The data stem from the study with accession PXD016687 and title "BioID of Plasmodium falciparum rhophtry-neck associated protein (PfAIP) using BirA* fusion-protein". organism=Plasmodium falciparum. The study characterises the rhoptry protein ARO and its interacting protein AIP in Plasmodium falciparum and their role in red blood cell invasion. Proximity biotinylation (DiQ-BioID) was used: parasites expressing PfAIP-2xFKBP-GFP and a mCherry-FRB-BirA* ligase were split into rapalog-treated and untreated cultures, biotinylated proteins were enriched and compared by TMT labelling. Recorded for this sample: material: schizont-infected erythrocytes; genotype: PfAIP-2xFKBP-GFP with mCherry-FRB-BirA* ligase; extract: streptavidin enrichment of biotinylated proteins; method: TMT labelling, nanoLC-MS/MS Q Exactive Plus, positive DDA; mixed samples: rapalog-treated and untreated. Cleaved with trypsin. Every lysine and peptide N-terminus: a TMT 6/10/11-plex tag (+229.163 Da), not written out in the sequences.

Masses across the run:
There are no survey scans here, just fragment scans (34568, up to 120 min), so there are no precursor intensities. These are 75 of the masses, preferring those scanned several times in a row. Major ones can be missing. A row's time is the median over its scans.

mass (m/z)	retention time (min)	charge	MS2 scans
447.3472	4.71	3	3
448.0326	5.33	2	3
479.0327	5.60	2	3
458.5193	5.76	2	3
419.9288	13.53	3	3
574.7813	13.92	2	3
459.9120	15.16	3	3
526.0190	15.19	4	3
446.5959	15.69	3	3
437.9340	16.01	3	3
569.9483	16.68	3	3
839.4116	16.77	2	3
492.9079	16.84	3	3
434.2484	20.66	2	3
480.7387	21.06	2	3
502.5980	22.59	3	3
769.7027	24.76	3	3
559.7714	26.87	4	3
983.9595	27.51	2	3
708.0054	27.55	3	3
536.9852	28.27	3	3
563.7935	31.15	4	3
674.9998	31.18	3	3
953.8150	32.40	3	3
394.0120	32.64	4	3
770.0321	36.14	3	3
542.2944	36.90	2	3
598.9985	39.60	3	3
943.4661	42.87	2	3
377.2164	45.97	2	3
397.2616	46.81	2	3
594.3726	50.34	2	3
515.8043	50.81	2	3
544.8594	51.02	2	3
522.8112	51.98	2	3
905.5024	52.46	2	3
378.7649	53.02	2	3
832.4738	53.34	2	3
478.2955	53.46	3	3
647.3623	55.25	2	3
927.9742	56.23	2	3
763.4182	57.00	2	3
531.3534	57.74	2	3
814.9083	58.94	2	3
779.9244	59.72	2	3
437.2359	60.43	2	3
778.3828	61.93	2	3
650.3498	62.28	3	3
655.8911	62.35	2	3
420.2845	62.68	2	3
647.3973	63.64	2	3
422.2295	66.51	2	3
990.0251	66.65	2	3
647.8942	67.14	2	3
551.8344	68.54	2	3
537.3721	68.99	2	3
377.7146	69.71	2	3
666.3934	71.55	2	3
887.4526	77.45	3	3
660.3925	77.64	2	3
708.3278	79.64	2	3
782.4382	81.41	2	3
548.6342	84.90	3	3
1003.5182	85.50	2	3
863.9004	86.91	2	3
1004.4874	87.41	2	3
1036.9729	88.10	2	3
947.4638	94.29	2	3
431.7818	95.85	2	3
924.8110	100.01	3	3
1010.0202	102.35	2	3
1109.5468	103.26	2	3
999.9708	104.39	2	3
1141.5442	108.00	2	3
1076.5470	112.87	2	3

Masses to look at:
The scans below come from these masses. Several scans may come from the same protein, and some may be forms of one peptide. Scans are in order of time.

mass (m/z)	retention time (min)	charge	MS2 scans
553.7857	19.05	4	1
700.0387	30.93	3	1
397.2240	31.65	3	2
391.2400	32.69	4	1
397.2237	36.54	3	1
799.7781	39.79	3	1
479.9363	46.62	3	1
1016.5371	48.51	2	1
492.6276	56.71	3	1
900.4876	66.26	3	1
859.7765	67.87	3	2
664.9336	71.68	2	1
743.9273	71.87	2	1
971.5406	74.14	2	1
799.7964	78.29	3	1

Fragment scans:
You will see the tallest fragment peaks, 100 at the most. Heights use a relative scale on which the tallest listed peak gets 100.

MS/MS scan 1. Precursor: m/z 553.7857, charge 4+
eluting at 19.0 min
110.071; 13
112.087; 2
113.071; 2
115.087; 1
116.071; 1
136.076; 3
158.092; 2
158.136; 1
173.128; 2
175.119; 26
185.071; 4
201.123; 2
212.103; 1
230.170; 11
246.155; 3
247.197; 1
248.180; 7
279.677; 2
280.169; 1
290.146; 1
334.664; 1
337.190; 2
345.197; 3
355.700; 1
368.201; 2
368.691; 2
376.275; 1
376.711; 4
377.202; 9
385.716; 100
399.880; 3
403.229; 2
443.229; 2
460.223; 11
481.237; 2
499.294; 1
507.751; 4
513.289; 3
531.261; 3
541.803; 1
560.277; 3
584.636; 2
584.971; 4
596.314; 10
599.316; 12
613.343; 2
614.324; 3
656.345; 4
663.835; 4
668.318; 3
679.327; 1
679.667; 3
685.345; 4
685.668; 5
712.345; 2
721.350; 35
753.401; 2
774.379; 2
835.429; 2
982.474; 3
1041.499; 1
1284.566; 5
Peak identities: {"y1+ +R": 175.12, "y2+ +N[Deamidated]": 290.15, "y3+ +L": 403.23, "y4++ +R": 280.17, "y5++ +N": 337.19, "y6++ +P": 385.72, "y7++ +D": 443.23, "y8++ +E": 507.75, "y13+++": 584.64, "b1+ +D": 345.20, "b2+ +D": 460.22, "b3+ +A": 531.26, "b4+ +H": 668.32, "b4++": 334.66, "b5++ +K": 513.29, "b6++ +G": 541.80, "b7++ +D": 599.32, "b7+++": 399.88, "b8++ +E": 663.84, "b9++ +D": 721.35, "b9+++": 481.24, "b14+++": 679.67, "y1-NH3+": 158.09, "y5-NH3+": 656.35, "y6-NH3+": 753.40, "y6-NH3++": 377.20, "b9-H2O++": 712.35, "internal-PN": 212.10, "internal-PNR": 368.20, "internal-PNRLN[Deamidated]": 596.31, "imm(H)": 110.07, "imm(R-NH3)": 112.09, "tag ion": 230.17, "y13+++ M+1": 584.97}
Sequences that fit:
  DDAHKGDEDPNRLN[Deamidated]R picked at isotope +1, probability 0.90
Source protein: Antigen UB05 (Q38G73)

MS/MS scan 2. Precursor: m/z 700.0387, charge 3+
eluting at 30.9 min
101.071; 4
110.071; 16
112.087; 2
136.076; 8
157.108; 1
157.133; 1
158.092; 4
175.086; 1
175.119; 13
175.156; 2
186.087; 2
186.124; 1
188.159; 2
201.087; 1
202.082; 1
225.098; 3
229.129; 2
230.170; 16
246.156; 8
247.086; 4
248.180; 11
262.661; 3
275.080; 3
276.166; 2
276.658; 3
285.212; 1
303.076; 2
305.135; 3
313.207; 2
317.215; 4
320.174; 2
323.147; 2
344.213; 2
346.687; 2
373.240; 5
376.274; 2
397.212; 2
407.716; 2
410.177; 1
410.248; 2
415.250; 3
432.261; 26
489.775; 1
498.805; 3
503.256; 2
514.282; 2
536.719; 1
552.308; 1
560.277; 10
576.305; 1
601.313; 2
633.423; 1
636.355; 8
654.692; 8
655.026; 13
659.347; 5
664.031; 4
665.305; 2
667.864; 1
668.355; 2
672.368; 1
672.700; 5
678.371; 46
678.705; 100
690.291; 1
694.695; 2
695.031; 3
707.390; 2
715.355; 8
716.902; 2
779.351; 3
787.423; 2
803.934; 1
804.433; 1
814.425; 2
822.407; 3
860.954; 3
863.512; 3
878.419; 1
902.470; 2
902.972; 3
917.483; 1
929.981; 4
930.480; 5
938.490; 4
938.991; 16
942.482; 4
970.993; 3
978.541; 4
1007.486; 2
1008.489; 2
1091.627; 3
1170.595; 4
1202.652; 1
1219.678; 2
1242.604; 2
Peak identities: {"y1+ +R": 175.12, "y2+ +T": 276.17, "y3+ +K": 633.42, "y3++": 317.22, "y5+ +TE": 863.51, "y5++": 432.26, "y6+ +D": 978.54, "y6++": 489.78, "y7+ +I": 1091.63, "y8+ +Q": 1219.68, "y10++ +NV": 716.90, "y12++ +SS": 803.93, "y13++ +N": 860.95, "b4+": 665.31, "b5+ +N": 779.35, "b6+ +V": 878.42, "y1-H2O+": 157.11, "y1-NH3+": 158.09, "y8-NH3+": 1202.65, "b3-CH4SO+": 514.28, "b4-CH4SO+": 601.31, "b5-CH4SO+": 715.36, "b6-CH4SO+": 814.43, "b7-CH4SO+": 942.48, "b9-CH4SO+": 1170.60, "b12-H2O++": 902.47, "precursor-CH4SO+++": 678.37, "imm(Q)": 101.07, "imm(R-NH3)": 112.09, "tag ion": 230.17, "precursor-CH4SO+++ M+1": 678.71, "y12++ M+1": 804.43, "b12-H2O++ M+1": 902.97}
Sequences that fit:
  M[Oxidation]NSSNVQIDTEKTR picked at isotope +1, probability 0.99
Source protein: MATH and LRR domain-containing protein PFE0570w (PFE0570w, Q8I3Z1)

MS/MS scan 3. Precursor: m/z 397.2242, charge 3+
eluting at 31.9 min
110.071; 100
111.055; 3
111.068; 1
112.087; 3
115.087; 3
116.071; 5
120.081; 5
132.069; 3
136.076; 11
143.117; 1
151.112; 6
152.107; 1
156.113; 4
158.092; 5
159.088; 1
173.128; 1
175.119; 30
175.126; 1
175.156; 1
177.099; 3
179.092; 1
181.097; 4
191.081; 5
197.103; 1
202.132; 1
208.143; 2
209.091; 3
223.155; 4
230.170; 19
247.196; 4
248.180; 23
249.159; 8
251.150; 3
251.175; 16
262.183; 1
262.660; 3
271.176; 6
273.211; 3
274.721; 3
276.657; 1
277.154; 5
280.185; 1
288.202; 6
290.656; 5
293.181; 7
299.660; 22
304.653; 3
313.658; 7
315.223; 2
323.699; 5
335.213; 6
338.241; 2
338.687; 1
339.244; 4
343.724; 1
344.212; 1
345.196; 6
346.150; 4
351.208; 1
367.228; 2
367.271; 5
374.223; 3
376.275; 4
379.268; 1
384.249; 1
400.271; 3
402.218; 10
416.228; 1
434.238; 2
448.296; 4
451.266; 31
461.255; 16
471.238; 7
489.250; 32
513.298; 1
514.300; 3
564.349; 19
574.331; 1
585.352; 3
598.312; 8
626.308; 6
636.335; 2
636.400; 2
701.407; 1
Peak identities: {"y1+ +R": 175.12, "y2+ +L": 288.20, "y3+ +Y": 451.27, "y4+ +I": 564.35, "y5+ +H": 701.41, "y5++": 351.21, "b1+ +N[Deamidated]": 345.20, "b2+ +G": 402.22, "b3+ +S": 489.25, "b4+ +H": 626.31, "b4++": 313.66, "y1-NH3+": 158.09, "y2-NH3+": 271.18, "y3-NH3+": 434.24, "b3-H2O+": 471.24, "b4-H2O++": 304.65, "a2+": 374.22, "a3+": 461.26, "a4+": 598.31, "internal-HI-CO": 223.16, "internal-IY-CO": 249.16, "internal-HI": 251.15, "internal-IY": 277.15, "imm(H)": 110.07, "imm(R-NH3)": 112.09, "imm(Y)": 136.08, "tag ion": 230.17}
Sequences that fit:
  N[Deamidated]GSHIYLR, probability 0.98
Source protein: MATH and LRR domain-containing protein PFE0570w (PFE0570w, Q8I3Z1)

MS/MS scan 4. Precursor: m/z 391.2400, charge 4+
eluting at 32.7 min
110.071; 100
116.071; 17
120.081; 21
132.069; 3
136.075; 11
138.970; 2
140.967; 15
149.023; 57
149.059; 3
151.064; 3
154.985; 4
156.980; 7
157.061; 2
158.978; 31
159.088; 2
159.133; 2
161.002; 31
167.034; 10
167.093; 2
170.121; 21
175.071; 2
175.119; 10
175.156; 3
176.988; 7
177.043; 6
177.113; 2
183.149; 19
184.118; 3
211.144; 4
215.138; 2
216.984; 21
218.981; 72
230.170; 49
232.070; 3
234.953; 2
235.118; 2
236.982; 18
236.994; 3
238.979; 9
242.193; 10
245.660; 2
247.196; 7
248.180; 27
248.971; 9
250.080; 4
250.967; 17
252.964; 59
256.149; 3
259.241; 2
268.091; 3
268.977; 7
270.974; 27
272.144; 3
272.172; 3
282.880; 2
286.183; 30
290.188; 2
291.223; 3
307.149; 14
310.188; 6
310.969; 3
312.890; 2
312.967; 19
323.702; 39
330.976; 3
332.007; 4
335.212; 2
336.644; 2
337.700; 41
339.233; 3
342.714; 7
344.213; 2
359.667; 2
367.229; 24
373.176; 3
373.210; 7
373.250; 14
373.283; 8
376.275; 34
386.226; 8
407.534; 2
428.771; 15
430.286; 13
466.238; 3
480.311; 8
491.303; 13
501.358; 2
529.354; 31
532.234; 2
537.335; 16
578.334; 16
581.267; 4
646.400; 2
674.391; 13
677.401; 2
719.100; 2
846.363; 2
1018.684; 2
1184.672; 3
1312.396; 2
Peak identities: {"y1+ +K": 376.28, "y2+ +D": 491.30, "y3+ +S": 578.33, "y4+ +V": 677.40, "b1+ +H": 367.23, "b1++": 184.12, "b2+ +I": 480.31, "b3+ +G": 537.34, "b4+ +H": 674.39, "b4++": 337.70, "b5++ +P": 386.23, "a1+": 339.23, "a4+": 646.40, "imm(H)": 110.07, "tag ion": 230.17}
Sequences that fit:
  HIGHPLVSDK picked at isotope +1, probability 0.99
Source protein: MATH and LRR domain-containing protein PFE0570w (PFE0570w, Q8I3Z1)

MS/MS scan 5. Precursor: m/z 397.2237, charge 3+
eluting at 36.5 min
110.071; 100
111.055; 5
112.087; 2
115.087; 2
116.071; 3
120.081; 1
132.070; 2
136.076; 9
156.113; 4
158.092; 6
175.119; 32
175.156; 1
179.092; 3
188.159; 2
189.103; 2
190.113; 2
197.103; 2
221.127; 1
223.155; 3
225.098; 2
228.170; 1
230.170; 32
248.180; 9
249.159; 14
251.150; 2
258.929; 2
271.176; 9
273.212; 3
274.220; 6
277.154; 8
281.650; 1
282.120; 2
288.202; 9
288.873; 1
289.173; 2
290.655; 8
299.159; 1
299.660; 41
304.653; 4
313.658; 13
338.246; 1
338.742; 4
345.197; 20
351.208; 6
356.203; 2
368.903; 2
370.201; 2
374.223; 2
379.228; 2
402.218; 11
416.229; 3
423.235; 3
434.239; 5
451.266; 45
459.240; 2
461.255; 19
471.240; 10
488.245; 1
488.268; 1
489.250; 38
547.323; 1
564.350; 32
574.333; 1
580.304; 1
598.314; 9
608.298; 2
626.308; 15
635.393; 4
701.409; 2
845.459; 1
Same precursor as scan 3, but 5 min later. Recurring here: that scan's b4+, b4++, y1+, y2+, y3+, y4+, y5+ and y5++.
Peak identities: {"y1+ +R": 175.12, "y2+ +L": 288.20, "y3+ +Y": 451.27, "y4+ +I": 564.35, "y5+ +H": 701.41, "y5++": 351.21, "y7+ +GS": 845.46, "y7++": 423.24, "b1+ +N[Deamidated]": 345.20, "b2+ +G": 402.22, "b3+ +S": 489.25, "b4+ +H": 626.31, "b4++": 313.66, "b5++ +I": 370.20, "y1-NH3+": 158.09, "y2-NH3+": 271.18, "y3-NH3+": 434.24, "y4-NH3+": 547.32, "b3-H2O+": 471.24, "b4-H2O+": 608.30, "b4-H2O++": 304.65, "a2+": 374.22, "a3+": 461.26, "a4+": 598.31, "internal-SH-CO": 197.10, "internal-HI-CO": 223.16, "internal-SH": 225.10, "internal-IY-CO": 249.16, "internal-HI": 251.15, "internal-IY": 277.15, "internal-GSH": 282.12, "imm(H)": 110.07, "imm(R-NH3)": 112.09, "imm(Y)": 136.08, "tag ion": 230.17}
Sequences that fit:
  N[Deamidated]GSHIYLR, probability 0.99
Source protein: MATH and LRR domain-containing protein PFE0570w (PFE0570w, Q8I3Z1)

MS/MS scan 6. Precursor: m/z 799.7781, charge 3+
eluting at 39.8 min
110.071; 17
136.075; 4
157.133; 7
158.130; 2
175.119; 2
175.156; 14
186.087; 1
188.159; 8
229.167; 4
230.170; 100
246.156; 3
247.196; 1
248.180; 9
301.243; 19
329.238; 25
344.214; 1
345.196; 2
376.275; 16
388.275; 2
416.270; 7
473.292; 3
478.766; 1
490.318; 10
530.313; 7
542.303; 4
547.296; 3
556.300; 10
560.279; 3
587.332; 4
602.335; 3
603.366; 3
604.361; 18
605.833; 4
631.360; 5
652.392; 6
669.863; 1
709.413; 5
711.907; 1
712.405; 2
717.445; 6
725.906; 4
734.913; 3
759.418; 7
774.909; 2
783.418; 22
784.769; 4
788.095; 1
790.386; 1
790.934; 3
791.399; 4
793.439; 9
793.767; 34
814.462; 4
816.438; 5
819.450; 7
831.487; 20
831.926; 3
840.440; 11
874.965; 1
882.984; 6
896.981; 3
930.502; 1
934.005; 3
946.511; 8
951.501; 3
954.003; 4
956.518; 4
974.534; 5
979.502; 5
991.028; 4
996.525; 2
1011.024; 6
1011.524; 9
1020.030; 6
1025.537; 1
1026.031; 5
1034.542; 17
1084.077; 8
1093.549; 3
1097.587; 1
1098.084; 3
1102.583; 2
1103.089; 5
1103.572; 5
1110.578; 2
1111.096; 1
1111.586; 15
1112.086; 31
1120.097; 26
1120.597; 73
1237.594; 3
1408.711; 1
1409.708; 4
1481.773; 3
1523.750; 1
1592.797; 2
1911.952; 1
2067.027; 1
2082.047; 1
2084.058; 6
Peak identities: {"y1+ +K": 376.28, "y2+ +N": 490.32, "y3+ +N": 604.36, "y4+ +I": 717.45, "y5+ +N": 831.49, "y6+ +D": 946.51, "y7++ +K": 652.39, "y8++ +N": 709.41, "y10++ +GY": 819.45, "y12++ +TQ": 934.01, "y13++ +N": 991.03, "y14++ +S": 1034.54, "b1+ +V": 329.24, "b2+ +S": 416.27, "b3+ +N": 530.31, "b4+ +T": 631.36, "b5+ +Q": 759.42, "b6+ +G": 816.44, "b7+ +Y": 979.50, "b8+ +N": 1093.55, "b9++ +K": 725.91, "b10++ +D": 783.42, "b11++ +N": 840.44, "b12++ +I": 896.98, "b13++ +N": 954.00, "b14++ +N": 1011.02, "y2-NH3+": 473.29, "y3-NH3+": 587.33, "y5-NH3+": 814.46, "y11-NH3++": 874.97, "y14-H2O++": 1025.54, "y14-NH3++": 1026.03, "b10-NH3++": 774.91, "b11-NH3++": 831.93, "a1+": 301.24, "a2+": 388.28, "a4+": 603.37, "precursor-H2O+++": 793.44, "precursor-NH3+++": 793.77, "internal-QG": 186.09, "imm(Y)": 136.08, "tag ion": 230.17, "b14++ M+1": 1011.52}
Sequences that fit:
  VSNTQGYNKDNINNK picked at isotope +1, probability 0.99
Source protein: MATH and LRR domain-containing protein PFE0570w (PFE0570w, Q8I3Z1)

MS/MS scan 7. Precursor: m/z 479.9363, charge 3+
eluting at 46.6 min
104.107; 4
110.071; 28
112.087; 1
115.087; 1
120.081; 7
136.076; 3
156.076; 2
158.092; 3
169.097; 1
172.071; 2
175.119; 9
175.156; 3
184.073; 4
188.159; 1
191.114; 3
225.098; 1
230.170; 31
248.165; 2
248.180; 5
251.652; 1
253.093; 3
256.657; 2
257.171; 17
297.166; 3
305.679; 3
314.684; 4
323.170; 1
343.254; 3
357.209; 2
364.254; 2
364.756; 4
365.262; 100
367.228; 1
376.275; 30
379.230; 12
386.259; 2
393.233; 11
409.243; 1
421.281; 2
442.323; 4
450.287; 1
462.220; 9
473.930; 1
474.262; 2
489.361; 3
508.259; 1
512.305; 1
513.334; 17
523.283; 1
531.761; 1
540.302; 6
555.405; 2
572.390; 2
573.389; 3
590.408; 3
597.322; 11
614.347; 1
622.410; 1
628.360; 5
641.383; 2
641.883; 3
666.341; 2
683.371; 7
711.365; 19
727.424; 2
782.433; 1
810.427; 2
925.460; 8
Peak identities: {"y1+ +K": 376.28, "y2+ +H": 513.33, "y2++": 257.17, "y3+ +D": 628.36, "y3++": 314.68, "y4+ +V": 727.42, "y7++ +FGN": 523.28, "b1+ +Y": 393.23, "b2+ +F": 540.30, "b3+ +G": 597.32, "b4+ +N": 711.37, "b5+ +V": 810.43, "b6+ +D": 925.46, "b7++ +H": 531.76, "y3-H2O++": 305.68, "a2+": 512.31, "a4+": 683.37, "a5+": 782.43, "precursor-H2O+++": 473.93, "precursor-NH3+++": 474.26, "internal-GN": 172.07, "internal-DH-CO": 225.10, "internal-DH": 253.09, "imm(H)": 110.07, "imm(F)": 120.08, "imm(Y)": 136.08, "tag ion": 230.17}
Sequences that fit:
  YFGNVDHK, probability 0.99
Source protein: MATH and LRR domain-containing protein PFE0570w (PFE0570w, Q8I3Z1)

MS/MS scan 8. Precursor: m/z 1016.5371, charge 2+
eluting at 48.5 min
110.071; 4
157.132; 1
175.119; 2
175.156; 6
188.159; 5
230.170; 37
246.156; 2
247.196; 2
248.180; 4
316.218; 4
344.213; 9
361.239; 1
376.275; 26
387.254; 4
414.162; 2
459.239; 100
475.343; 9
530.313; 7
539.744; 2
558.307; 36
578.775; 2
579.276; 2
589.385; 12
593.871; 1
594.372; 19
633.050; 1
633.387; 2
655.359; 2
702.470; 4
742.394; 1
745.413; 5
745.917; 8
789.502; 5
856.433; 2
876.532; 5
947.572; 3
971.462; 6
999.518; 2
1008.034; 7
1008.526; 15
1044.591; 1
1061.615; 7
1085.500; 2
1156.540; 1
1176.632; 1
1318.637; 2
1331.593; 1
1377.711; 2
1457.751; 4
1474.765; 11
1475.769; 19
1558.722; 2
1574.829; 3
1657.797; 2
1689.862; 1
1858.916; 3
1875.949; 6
Peak identities: {"y1+ +K": 376.28, "y2+ +V": 475.34, "y3+ +N": 589.39, "y4+ +L": 702.47, "y5+ +S": 789.50, "y6+ +S": 876.53, "y7+ +A": 947.57, "y8+ +N": 1061.62, "y9+ +D": 1176.63, "y11+ +SN": 1377.71, "y12+ +P": 1474.77, "b1+ +N": 344.21, "b2+ +D": 459.24, "b3+ +V": 558.31, "b4+ +P": 655.36, "b5+ +S": 742.39, "b6+ +N": 856.43, "b7+ +D": 971.46, "b8+ +N": 1085.50, "b9+ +A": 1156.54, "y8-NH3+": 1044.59, "y12-NH3+": 1457.75, "a1+": 316.22, "a3+": 530.31, "internal-PSND": 414.16, "tag ion": 230.17, "y12+ M+1": 1475.77}
Sequences that fit:
  NDVPSNDNASSLNVK, probability 0.99
Source protein: MATH and LRR domain-containing protein PFE0570w (PFE0570w, Q8I3Z1)

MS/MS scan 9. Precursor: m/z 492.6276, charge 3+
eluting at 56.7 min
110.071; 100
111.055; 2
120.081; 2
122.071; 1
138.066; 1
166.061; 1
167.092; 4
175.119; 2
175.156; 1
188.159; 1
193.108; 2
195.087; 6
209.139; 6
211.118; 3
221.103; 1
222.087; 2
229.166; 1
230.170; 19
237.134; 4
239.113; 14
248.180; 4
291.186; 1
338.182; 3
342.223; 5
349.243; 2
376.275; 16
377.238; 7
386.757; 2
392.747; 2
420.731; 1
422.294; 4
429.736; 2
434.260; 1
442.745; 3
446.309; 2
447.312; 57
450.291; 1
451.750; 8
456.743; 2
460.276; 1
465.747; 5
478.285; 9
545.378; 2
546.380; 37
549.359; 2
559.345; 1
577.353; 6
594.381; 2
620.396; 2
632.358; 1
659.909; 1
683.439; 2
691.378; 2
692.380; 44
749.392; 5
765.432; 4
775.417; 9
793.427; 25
Peak identities: {"y1+ +K": 376.28, "y2+ +A": 447.31, "y3+ +V": 546.38, "y4+ +H": 683.44, "y4++": 342.22, "y5++ +T": 392.75, "b1+ +F": 377.24, "b2+ +T": 478.29, "b3+ +V": 577.35, "b4+ +D": 692.38, "b5+ +T": 793.43, "b6++ +H": 465.75, "b2-H2O+": 460.28, "b3-H2O+": 559.35, "b5-H2O+": 775.42, "b6-H2O++": 456.74, "a1+": 349.24, "a2+": 450.29, "a3+": 549.36, "a5+": 765.43, "internal-HV-CO": 209.14, "internal-TH-CO": 211.12, "internal-TH-H2O": 221.10, "internal-HV": 237.13, "internal-TH": 239.11, "internal-THV": 338.18, "imm(H)": 110.07, "imm(F)": 120.08, "tag ion": 230.17}
Sequences that fit:
  FTVDTHVAK, probability 0.99
Source protein: Ribonucleoside-diphosphate reductase (PF3D7_1437200, Q8IL94)

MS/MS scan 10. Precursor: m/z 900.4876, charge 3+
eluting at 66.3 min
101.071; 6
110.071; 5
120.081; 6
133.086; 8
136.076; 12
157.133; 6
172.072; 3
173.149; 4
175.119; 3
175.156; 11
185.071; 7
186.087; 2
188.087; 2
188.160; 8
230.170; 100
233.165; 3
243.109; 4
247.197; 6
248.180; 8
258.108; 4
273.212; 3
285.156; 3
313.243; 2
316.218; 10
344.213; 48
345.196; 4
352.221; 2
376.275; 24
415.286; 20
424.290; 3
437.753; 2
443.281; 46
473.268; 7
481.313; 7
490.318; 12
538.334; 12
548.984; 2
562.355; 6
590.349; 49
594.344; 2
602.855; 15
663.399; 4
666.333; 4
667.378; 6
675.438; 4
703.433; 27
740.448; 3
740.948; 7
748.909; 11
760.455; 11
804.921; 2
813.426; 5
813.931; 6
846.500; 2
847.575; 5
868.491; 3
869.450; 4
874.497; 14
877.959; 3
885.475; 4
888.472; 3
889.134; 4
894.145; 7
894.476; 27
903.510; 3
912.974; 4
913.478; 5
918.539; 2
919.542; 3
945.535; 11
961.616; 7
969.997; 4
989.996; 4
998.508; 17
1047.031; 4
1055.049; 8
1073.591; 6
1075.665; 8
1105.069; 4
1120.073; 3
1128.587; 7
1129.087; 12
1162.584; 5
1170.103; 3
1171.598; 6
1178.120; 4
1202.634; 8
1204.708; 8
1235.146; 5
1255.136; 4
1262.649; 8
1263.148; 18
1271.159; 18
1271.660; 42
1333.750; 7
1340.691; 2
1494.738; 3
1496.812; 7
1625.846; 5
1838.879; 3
Peak identities: {"y1+ +K": 376.28, "y2+ +N": 490.32, "y3+ +K": 847.58, "y3++": 424.29, "y4+ +N": 961.62, "y4++": 481.31, "y5+ +N": 1075.67, "y5++": 538.33, "y6+ +E": 1204.71, "y6++": 602.86, "y7+ +E": 1333.75, "y7++": 667.38, "y8+ +Y": 1496.81, "y8++": 748.91, "y9+ +E": 1625.85, "y9++": 813.43, "y11++ +AQ": 912.97, "y12++ +N": 970.00, "y13++ +G": 998.51, "y14++ +I": 1055.05, "y15++ +F": 1128.59, "y16++ +V": 1178.12, "b1+ +N": 344.21, "b2+ +V": 443.28, "b3+ +F": 590.35, "b4+ +I": 703.43, "b5+ +G": 760.46, "b6+ +N": 874.50, "b7+ +A": 945.54, "b8+ +Q": 1073.59, "b9+ +E": 1202.63, "b11+ +YE": 1494.74, "b15++": 1105.07, "y6-NH3++": 594.34, "y9-NH3++": 804.92, "y13-NH3++": 990.00, "y15-NH3++": 1120.07, "a1+": 316.22, "a2+": 415.29, "a3+": 562.36, "a4+": 675.44, "a6+": 846.50, "precursor-H2O+++": 894.15, "precursor-NH3+++": 894.48, "internal-GN": 172.07, "internal-NA": 186.09, "internal-GNA": 243.11, "internal-QE": 258.11, "internal-IGN": 285.16, "imm(Q)": 101.07, "imm(F)": 120.08, "imm(Y)": 136.08, "tag ion": 230.17, "y9++ M+1": 813.93, "y11++ M+1": 913.48, "y15++ M+1": 1129.09}
Sequences that fit:
  NVFIGNAQEYEENNKNK picked at isotope +1, probability 0.99
Source protein: Nucleoporin NUP138, putative (PF3D7_0903500, Q8I3B3)

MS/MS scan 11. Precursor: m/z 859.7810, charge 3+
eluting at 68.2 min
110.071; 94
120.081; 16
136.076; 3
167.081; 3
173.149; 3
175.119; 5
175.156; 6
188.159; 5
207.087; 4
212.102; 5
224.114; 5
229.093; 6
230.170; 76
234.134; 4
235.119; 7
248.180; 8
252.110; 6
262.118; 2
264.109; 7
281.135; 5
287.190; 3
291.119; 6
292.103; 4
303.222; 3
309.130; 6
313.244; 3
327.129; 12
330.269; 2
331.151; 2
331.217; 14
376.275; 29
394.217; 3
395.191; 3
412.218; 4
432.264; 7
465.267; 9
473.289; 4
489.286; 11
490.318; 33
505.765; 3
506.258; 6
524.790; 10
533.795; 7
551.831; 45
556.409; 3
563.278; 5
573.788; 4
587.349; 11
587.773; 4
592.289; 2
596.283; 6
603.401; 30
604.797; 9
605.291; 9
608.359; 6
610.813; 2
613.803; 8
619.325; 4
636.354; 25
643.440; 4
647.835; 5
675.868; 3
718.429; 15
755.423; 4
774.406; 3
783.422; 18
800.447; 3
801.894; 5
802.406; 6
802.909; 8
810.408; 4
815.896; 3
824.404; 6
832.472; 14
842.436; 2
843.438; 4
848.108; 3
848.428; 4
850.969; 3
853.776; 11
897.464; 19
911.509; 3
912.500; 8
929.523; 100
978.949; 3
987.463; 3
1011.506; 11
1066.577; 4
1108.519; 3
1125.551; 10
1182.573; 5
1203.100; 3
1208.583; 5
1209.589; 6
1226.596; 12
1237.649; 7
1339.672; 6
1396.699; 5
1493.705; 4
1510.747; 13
Peak identities: {"y1+ +K": 376.28, "y2+ +N": 490.32, "y3+ +I": 603.40, "y4+ +D": 718.43, "y5+ +N": 832.47, "y6+ +P": 929.52, "y6++": 465.27, "y7+ +H": 1066.58, "y7++": 533.80, "y9+ +GN": 1237.65, "y9++": 619.33, "y10++ +I": 675.87, "b1+ +T": 331.22, "b2+ +T": 432.26, "b3+ +G": 489.29, "b4+ +F": 636.35, "b5+ +F": 783.42, "b6+ +N": 897.46, "b7+ +N": 1011.51, "b8+ +N": 1125.55, "b9+ +T": 1226.60, "b10+ +I": 1339.67, "b11+ +G": 1396.70, "b12+ +N": 1510.75, "b13++ +H": 824.40, "b16++ +PND": 987.46, "y2-NH3+": 473.29, "y6-H2O+": 911.51, "y6-NH3+": 912.50, "y7-H2O++": 524.79, "y9-NH3++": 610.81, "y12-H2O++": 774.41, "b8-NH3+": 1108.52, "b9-H2O+": 1208.58, "b13-NH3++": 815.90, "b16-NH3++": 978.95, "a1+": 303.22, "a4+": 608.36, "a5+": 755.42, "precursor-NH3+++": 853.78, "internal-PN": 212.10, "internal-NH-CO": 224.11, "internal-NN": 229.09, "internal-HP": 235.12, "internal-NH": 252.11, "internal-FN": 262.12, "internal-GNH": 309.13, "internal-PND": 327.13, "imm(H)": 110.07, "imm(F)": 120.08, "tag ion": 230.17, "b9-H2O+ M+1": 1209.59}
Sequences that fit:
  TTGFFNNNTIGNHPNDINK picked at isotope +1, probability 0.99
Source protein: Nucleoporin NUP138, putative (PF3D7_0903500, Q8I3B3)

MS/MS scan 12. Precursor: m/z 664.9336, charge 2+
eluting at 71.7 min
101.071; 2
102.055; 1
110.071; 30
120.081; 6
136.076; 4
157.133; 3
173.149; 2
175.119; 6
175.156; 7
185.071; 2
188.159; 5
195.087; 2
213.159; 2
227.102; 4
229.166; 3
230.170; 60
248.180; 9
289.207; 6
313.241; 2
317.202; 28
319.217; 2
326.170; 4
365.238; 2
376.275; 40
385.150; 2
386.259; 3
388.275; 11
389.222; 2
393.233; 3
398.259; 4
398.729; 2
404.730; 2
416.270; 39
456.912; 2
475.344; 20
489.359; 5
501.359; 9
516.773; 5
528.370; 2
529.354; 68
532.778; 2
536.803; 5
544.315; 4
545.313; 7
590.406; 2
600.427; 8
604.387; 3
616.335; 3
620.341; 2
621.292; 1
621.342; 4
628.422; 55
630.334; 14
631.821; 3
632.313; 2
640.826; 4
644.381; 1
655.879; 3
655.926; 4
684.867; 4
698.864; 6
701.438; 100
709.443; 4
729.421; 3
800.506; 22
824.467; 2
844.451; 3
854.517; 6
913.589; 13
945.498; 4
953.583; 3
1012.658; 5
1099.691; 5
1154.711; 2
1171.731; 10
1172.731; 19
Peak identities: {"y1+ +K": 376.28, "y2+ +V": 475.34, "y3+ +E": 604.39, "y4+ +P": 701.44, "y5+ +V": 800.51, "y6+ +I": 913.59, "y7+ +V": 1012.66, "b1+ +S": 317.20, "b2+ +V": 416.27, "b3+ +I": 529.35, "b4+ +V": 628.42, "b6+ +PE": 854.52, "b7+ +V": 953.58, "b2-H2O+": 398.26, "a1+": 289.21, "a2+": 388.28, "a3+": 501.36, "a4+": 600.43, "precursor-H2O++": 655.93, "internal-VI": 213.16, "internal-PE": 227.10, "internal-VPE": 326.17, "imm(E)": 102.06, "tag ion": 230.17}
Sequences that fit:
  SVIVPEVK, probability 0.98
Source protein: MATH and LRR domain-containing protein PFE0570w (PFE0570w, Q8I3Z1)

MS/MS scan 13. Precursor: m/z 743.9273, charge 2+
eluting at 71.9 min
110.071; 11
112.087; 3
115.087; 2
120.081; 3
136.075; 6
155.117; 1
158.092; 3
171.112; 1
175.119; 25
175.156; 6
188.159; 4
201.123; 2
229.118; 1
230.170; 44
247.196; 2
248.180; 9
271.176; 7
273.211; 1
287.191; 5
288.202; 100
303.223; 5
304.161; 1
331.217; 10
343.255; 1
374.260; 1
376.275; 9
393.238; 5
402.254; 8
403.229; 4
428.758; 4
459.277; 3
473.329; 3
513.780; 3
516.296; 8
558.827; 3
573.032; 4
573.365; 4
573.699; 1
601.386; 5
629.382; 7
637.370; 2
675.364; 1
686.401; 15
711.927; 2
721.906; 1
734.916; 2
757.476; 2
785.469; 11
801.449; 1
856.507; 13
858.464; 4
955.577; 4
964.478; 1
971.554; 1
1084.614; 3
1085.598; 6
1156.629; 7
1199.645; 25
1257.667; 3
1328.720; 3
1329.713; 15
Peak identities: {"y1+ +R": 175.12, "y2+ +I": 288.20, "y3+ +D": 403.23, "y7+": 801.45, "y8+ +G": 858.46, "y9+ +I": 971.55, "y11+ +GG": 1085.60, "y12+ +A": 1156.63, "b1+ +T": 331.22, "b2+ +A": 402.25, "b3+ +G": 459.28, "b4+ +G": 516.30, "b5+ +I": 629.38, "b6+ +G": 686.40, "b7+ +V": 785.47, "b8+ +A": 856.51, "b9+ +V": 955.58, "b10+ +Q[Deamidated]": 1084.61, "b11+ +D": 1199.65, "y1-NH3+": 158.09, "y2-NH3+": 271.18, "a1+": 303.22, "a2+": 374.26, "a5+": 601.39, "a7+": 757.48, "precursor-H2O++": 734.92, "internal-GI": 171.11, "internal-VQ[Deamidated]-CO": 201.12, "internal-VQ[Deamidated]": 229.12, "imm(R-NH3)": 112.09, "tag ion": 230.17}
Sequences that fit:
  TAGGIGVAVQ[Deamidated]DIR, probability 0.99
Source protein: Ribonucleoside-diphosphate reductase (PF3D7_1437200, Q8IL94)

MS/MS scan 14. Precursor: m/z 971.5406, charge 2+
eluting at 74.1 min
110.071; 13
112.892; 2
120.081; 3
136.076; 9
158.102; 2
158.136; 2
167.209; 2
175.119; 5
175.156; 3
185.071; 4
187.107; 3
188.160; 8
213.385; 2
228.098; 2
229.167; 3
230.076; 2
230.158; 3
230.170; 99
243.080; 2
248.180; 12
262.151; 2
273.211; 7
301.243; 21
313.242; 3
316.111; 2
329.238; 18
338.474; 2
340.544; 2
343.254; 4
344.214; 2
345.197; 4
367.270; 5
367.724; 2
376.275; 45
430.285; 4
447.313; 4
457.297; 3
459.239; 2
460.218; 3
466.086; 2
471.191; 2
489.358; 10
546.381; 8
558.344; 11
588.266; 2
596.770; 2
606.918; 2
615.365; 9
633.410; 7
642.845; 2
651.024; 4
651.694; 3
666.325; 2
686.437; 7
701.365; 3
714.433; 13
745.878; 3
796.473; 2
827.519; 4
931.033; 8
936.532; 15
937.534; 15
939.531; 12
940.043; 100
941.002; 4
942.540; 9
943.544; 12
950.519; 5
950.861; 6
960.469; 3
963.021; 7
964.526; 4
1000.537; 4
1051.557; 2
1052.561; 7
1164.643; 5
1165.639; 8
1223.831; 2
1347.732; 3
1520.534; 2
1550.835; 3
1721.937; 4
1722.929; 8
Peak identities: {"y1+ +K": 376.28, "y2+ +I": 489.36, "y3+ +G": 546.38, "y4+ +S": 633.41, "y5+ +Y": 796.47, "y7+ +GM[Oxidation]": 1000.54, "b1+ +V": 329.24, "b2+ +T": 430.29, "b3+ +Q": 558.34, "b4+ +G": 615.37, "b5+ +V": 714.43, "b6+ +I": 827.52, "b7+ +N[Deamidated]": 942.54, "y7-CH4SO+": 936.53, "y8-CH4SO+": 1051.56, "y9-CH4SO+": 1164.64, "a1+": 301.24, "a5+": 686.44, "precursor-NH3++": 963.02, "imm(Y)": 136.08, "tag ion": 230.17, "y7-CH4SO+ M+1": 937.53}
Sequences that fit:
  VTQGVIN[Deamidated]GM[Oxidation]YSGIK, probability 0.90
Source protein: Ribonucleoside-diphosphate reductase (PF3D7_1437200, Q8IL94)

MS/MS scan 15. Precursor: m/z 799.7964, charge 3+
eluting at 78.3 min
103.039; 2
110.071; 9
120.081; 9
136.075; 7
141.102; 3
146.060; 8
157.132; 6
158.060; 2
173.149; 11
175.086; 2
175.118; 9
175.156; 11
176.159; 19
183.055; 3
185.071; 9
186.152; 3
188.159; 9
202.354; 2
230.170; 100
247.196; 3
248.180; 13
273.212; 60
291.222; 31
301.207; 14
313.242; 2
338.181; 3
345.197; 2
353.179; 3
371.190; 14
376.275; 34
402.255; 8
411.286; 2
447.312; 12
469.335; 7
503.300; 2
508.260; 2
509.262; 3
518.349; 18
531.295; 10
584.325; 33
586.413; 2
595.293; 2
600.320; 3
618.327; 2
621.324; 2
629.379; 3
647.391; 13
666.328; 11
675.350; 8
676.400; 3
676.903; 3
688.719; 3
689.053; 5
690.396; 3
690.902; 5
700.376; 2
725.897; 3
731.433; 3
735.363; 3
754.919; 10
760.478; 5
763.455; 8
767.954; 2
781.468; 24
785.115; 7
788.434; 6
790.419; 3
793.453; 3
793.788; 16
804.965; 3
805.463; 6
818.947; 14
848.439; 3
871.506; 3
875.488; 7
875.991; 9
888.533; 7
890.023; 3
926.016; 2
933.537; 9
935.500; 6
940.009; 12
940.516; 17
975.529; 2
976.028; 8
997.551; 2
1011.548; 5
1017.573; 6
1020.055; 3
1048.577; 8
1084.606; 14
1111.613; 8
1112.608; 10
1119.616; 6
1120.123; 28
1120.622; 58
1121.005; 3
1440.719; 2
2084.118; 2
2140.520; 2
Peak identities: {"y1+ +K": 376.28, "y2+ +A": 447.31, "y3+ +A": 518.35, "y4+ +E": 647.39, "y5+ +L": 760.48, "y6+ +Q": 888.53, "y7+ +E": 1017.57, "y9++ +SK": 731.43, "y10++ +F": 804.97, "y12++ +GL": 890.02, "y13++ +S": 933.54, "y15++ +TE": 1048.58, "b1+ +A": 301.21, "b2+ +T": 402.26, "b3+ +E": 531.30, "b4+ +S": 618.33, "b5+ +G": 675.35, "b6+ +L": 788.43, "b7+ +F": 935.50, "b9++ +SK": 690.40, "b10++ +E": 754.92, "b11++ +Q": 818.95, "b12++ +L": 875.49, "b13++ +E": 940.01, "b14++ +A": 975.53, "y4-H2O+": 629.38, "y6-NH3+": 871.51, "b4-H2O+": 600.32, "a1+": 273.21, "a3+": 503.30, "precursor-H2O+++": 793.45, "precursor-NH3+++": 793.79, "internal-EQL-H2O": 353.18, "internal-EQL": 371.19, "imm(F)": 120.08, "tag ion": 230.17, "b9++ M+1": 690.90, "y10++ M+1": 805.46, "b12++ M+1": 875.99, "b13++ M+1": 940.52, "b14++ M+1": 976.03}
Sequences that fit:
  ATESGLFSKEQLEAAK picked at isotope +1, probability 0.99
Source protein: Nucleoporin NUP138, putative (PF3D7_0903500, Q8I3B3)

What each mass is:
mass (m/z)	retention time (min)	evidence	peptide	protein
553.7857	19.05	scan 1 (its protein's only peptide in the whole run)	DDAHKGDEDPNRLN[Deamidated]R picked at isotope +1	Antigen UB05 (Q38G73) (rests on one peptide)
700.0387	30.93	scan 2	M[Oxidation]NSSNVQIDTEKTR picked at isotope +1	PFE0570w
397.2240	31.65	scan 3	N[Deamidated]GSHIYLR	PFE0570w
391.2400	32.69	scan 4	HIGHPLVSDK picked at isotope +1	PFE0570w
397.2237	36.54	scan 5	N[Deamidated]GSHIYLR	PFE0570w
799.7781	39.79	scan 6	VSNTQGYNKDNINNK picked at isotope +1	PFE0570w
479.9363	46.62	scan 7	YFGNVDHK	PFE0570w
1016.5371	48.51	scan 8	NDVPSNDNASSLNVK	PFE0570w
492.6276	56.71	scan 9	FTVDTHVAK	Ribonucleoside-diphosphate reductase (Q8IL94)
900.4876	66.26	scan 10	NVFIGNAQEYEENNKNK picked at isotope +1	Nucleoporin NUP138, putative (Q8I3B3)
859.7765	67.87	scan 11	TTGFFNNNTIGNHPNDINK picked at isotope +1	Nucleoporin NUP138, putative (Q8I3B3)
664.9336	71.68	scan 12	SVIVPEVK	PFE0570w
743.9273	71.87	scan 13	TAGGIGVAVQ[Deamidated]DIR	Ribonucleoside-diphosphate reductase (Q8IL94)
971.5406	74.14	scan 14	VTQGVIN[Deamidated]GM[Oxidation]YSGIK	Ribonucleoside-diphosphate reductase (Q8IL94)
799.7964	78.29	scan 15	ATESGLFSKEQLEAAK picked at isotope +1	Nucleoporin NUP138, putative (Q8I3B3)

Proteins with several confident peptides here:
- Scans 2, 3, 4, 5, 6, 7, 8 and 12: 7 peptides of MATH and LRR domain-containing protein PFE0570w (PFE0570w, Q8I3Z1). These scans cover residues 419-433, 1587-1594, 5883-5890, 7414-7423, 8207-8221, 9150-9163 and 9178-9185 of its 10061 residues.
- Scans 9, 13 and 14: 3 peptides of Ribonucleoside-diphosphate reductase (PF3D7_1437200, Q8IL94). These scans cover residues 79-92, 283-295 and 791-799 of its 847 residues.
- Scans 10, 11 and 15: 3 peptides of Nucleoporin NUP138, putative (PF3D7_0903500, Q8I3B3). These scans cover residues 78-96, 257-272 and 1075-1091 of its 1384 residues.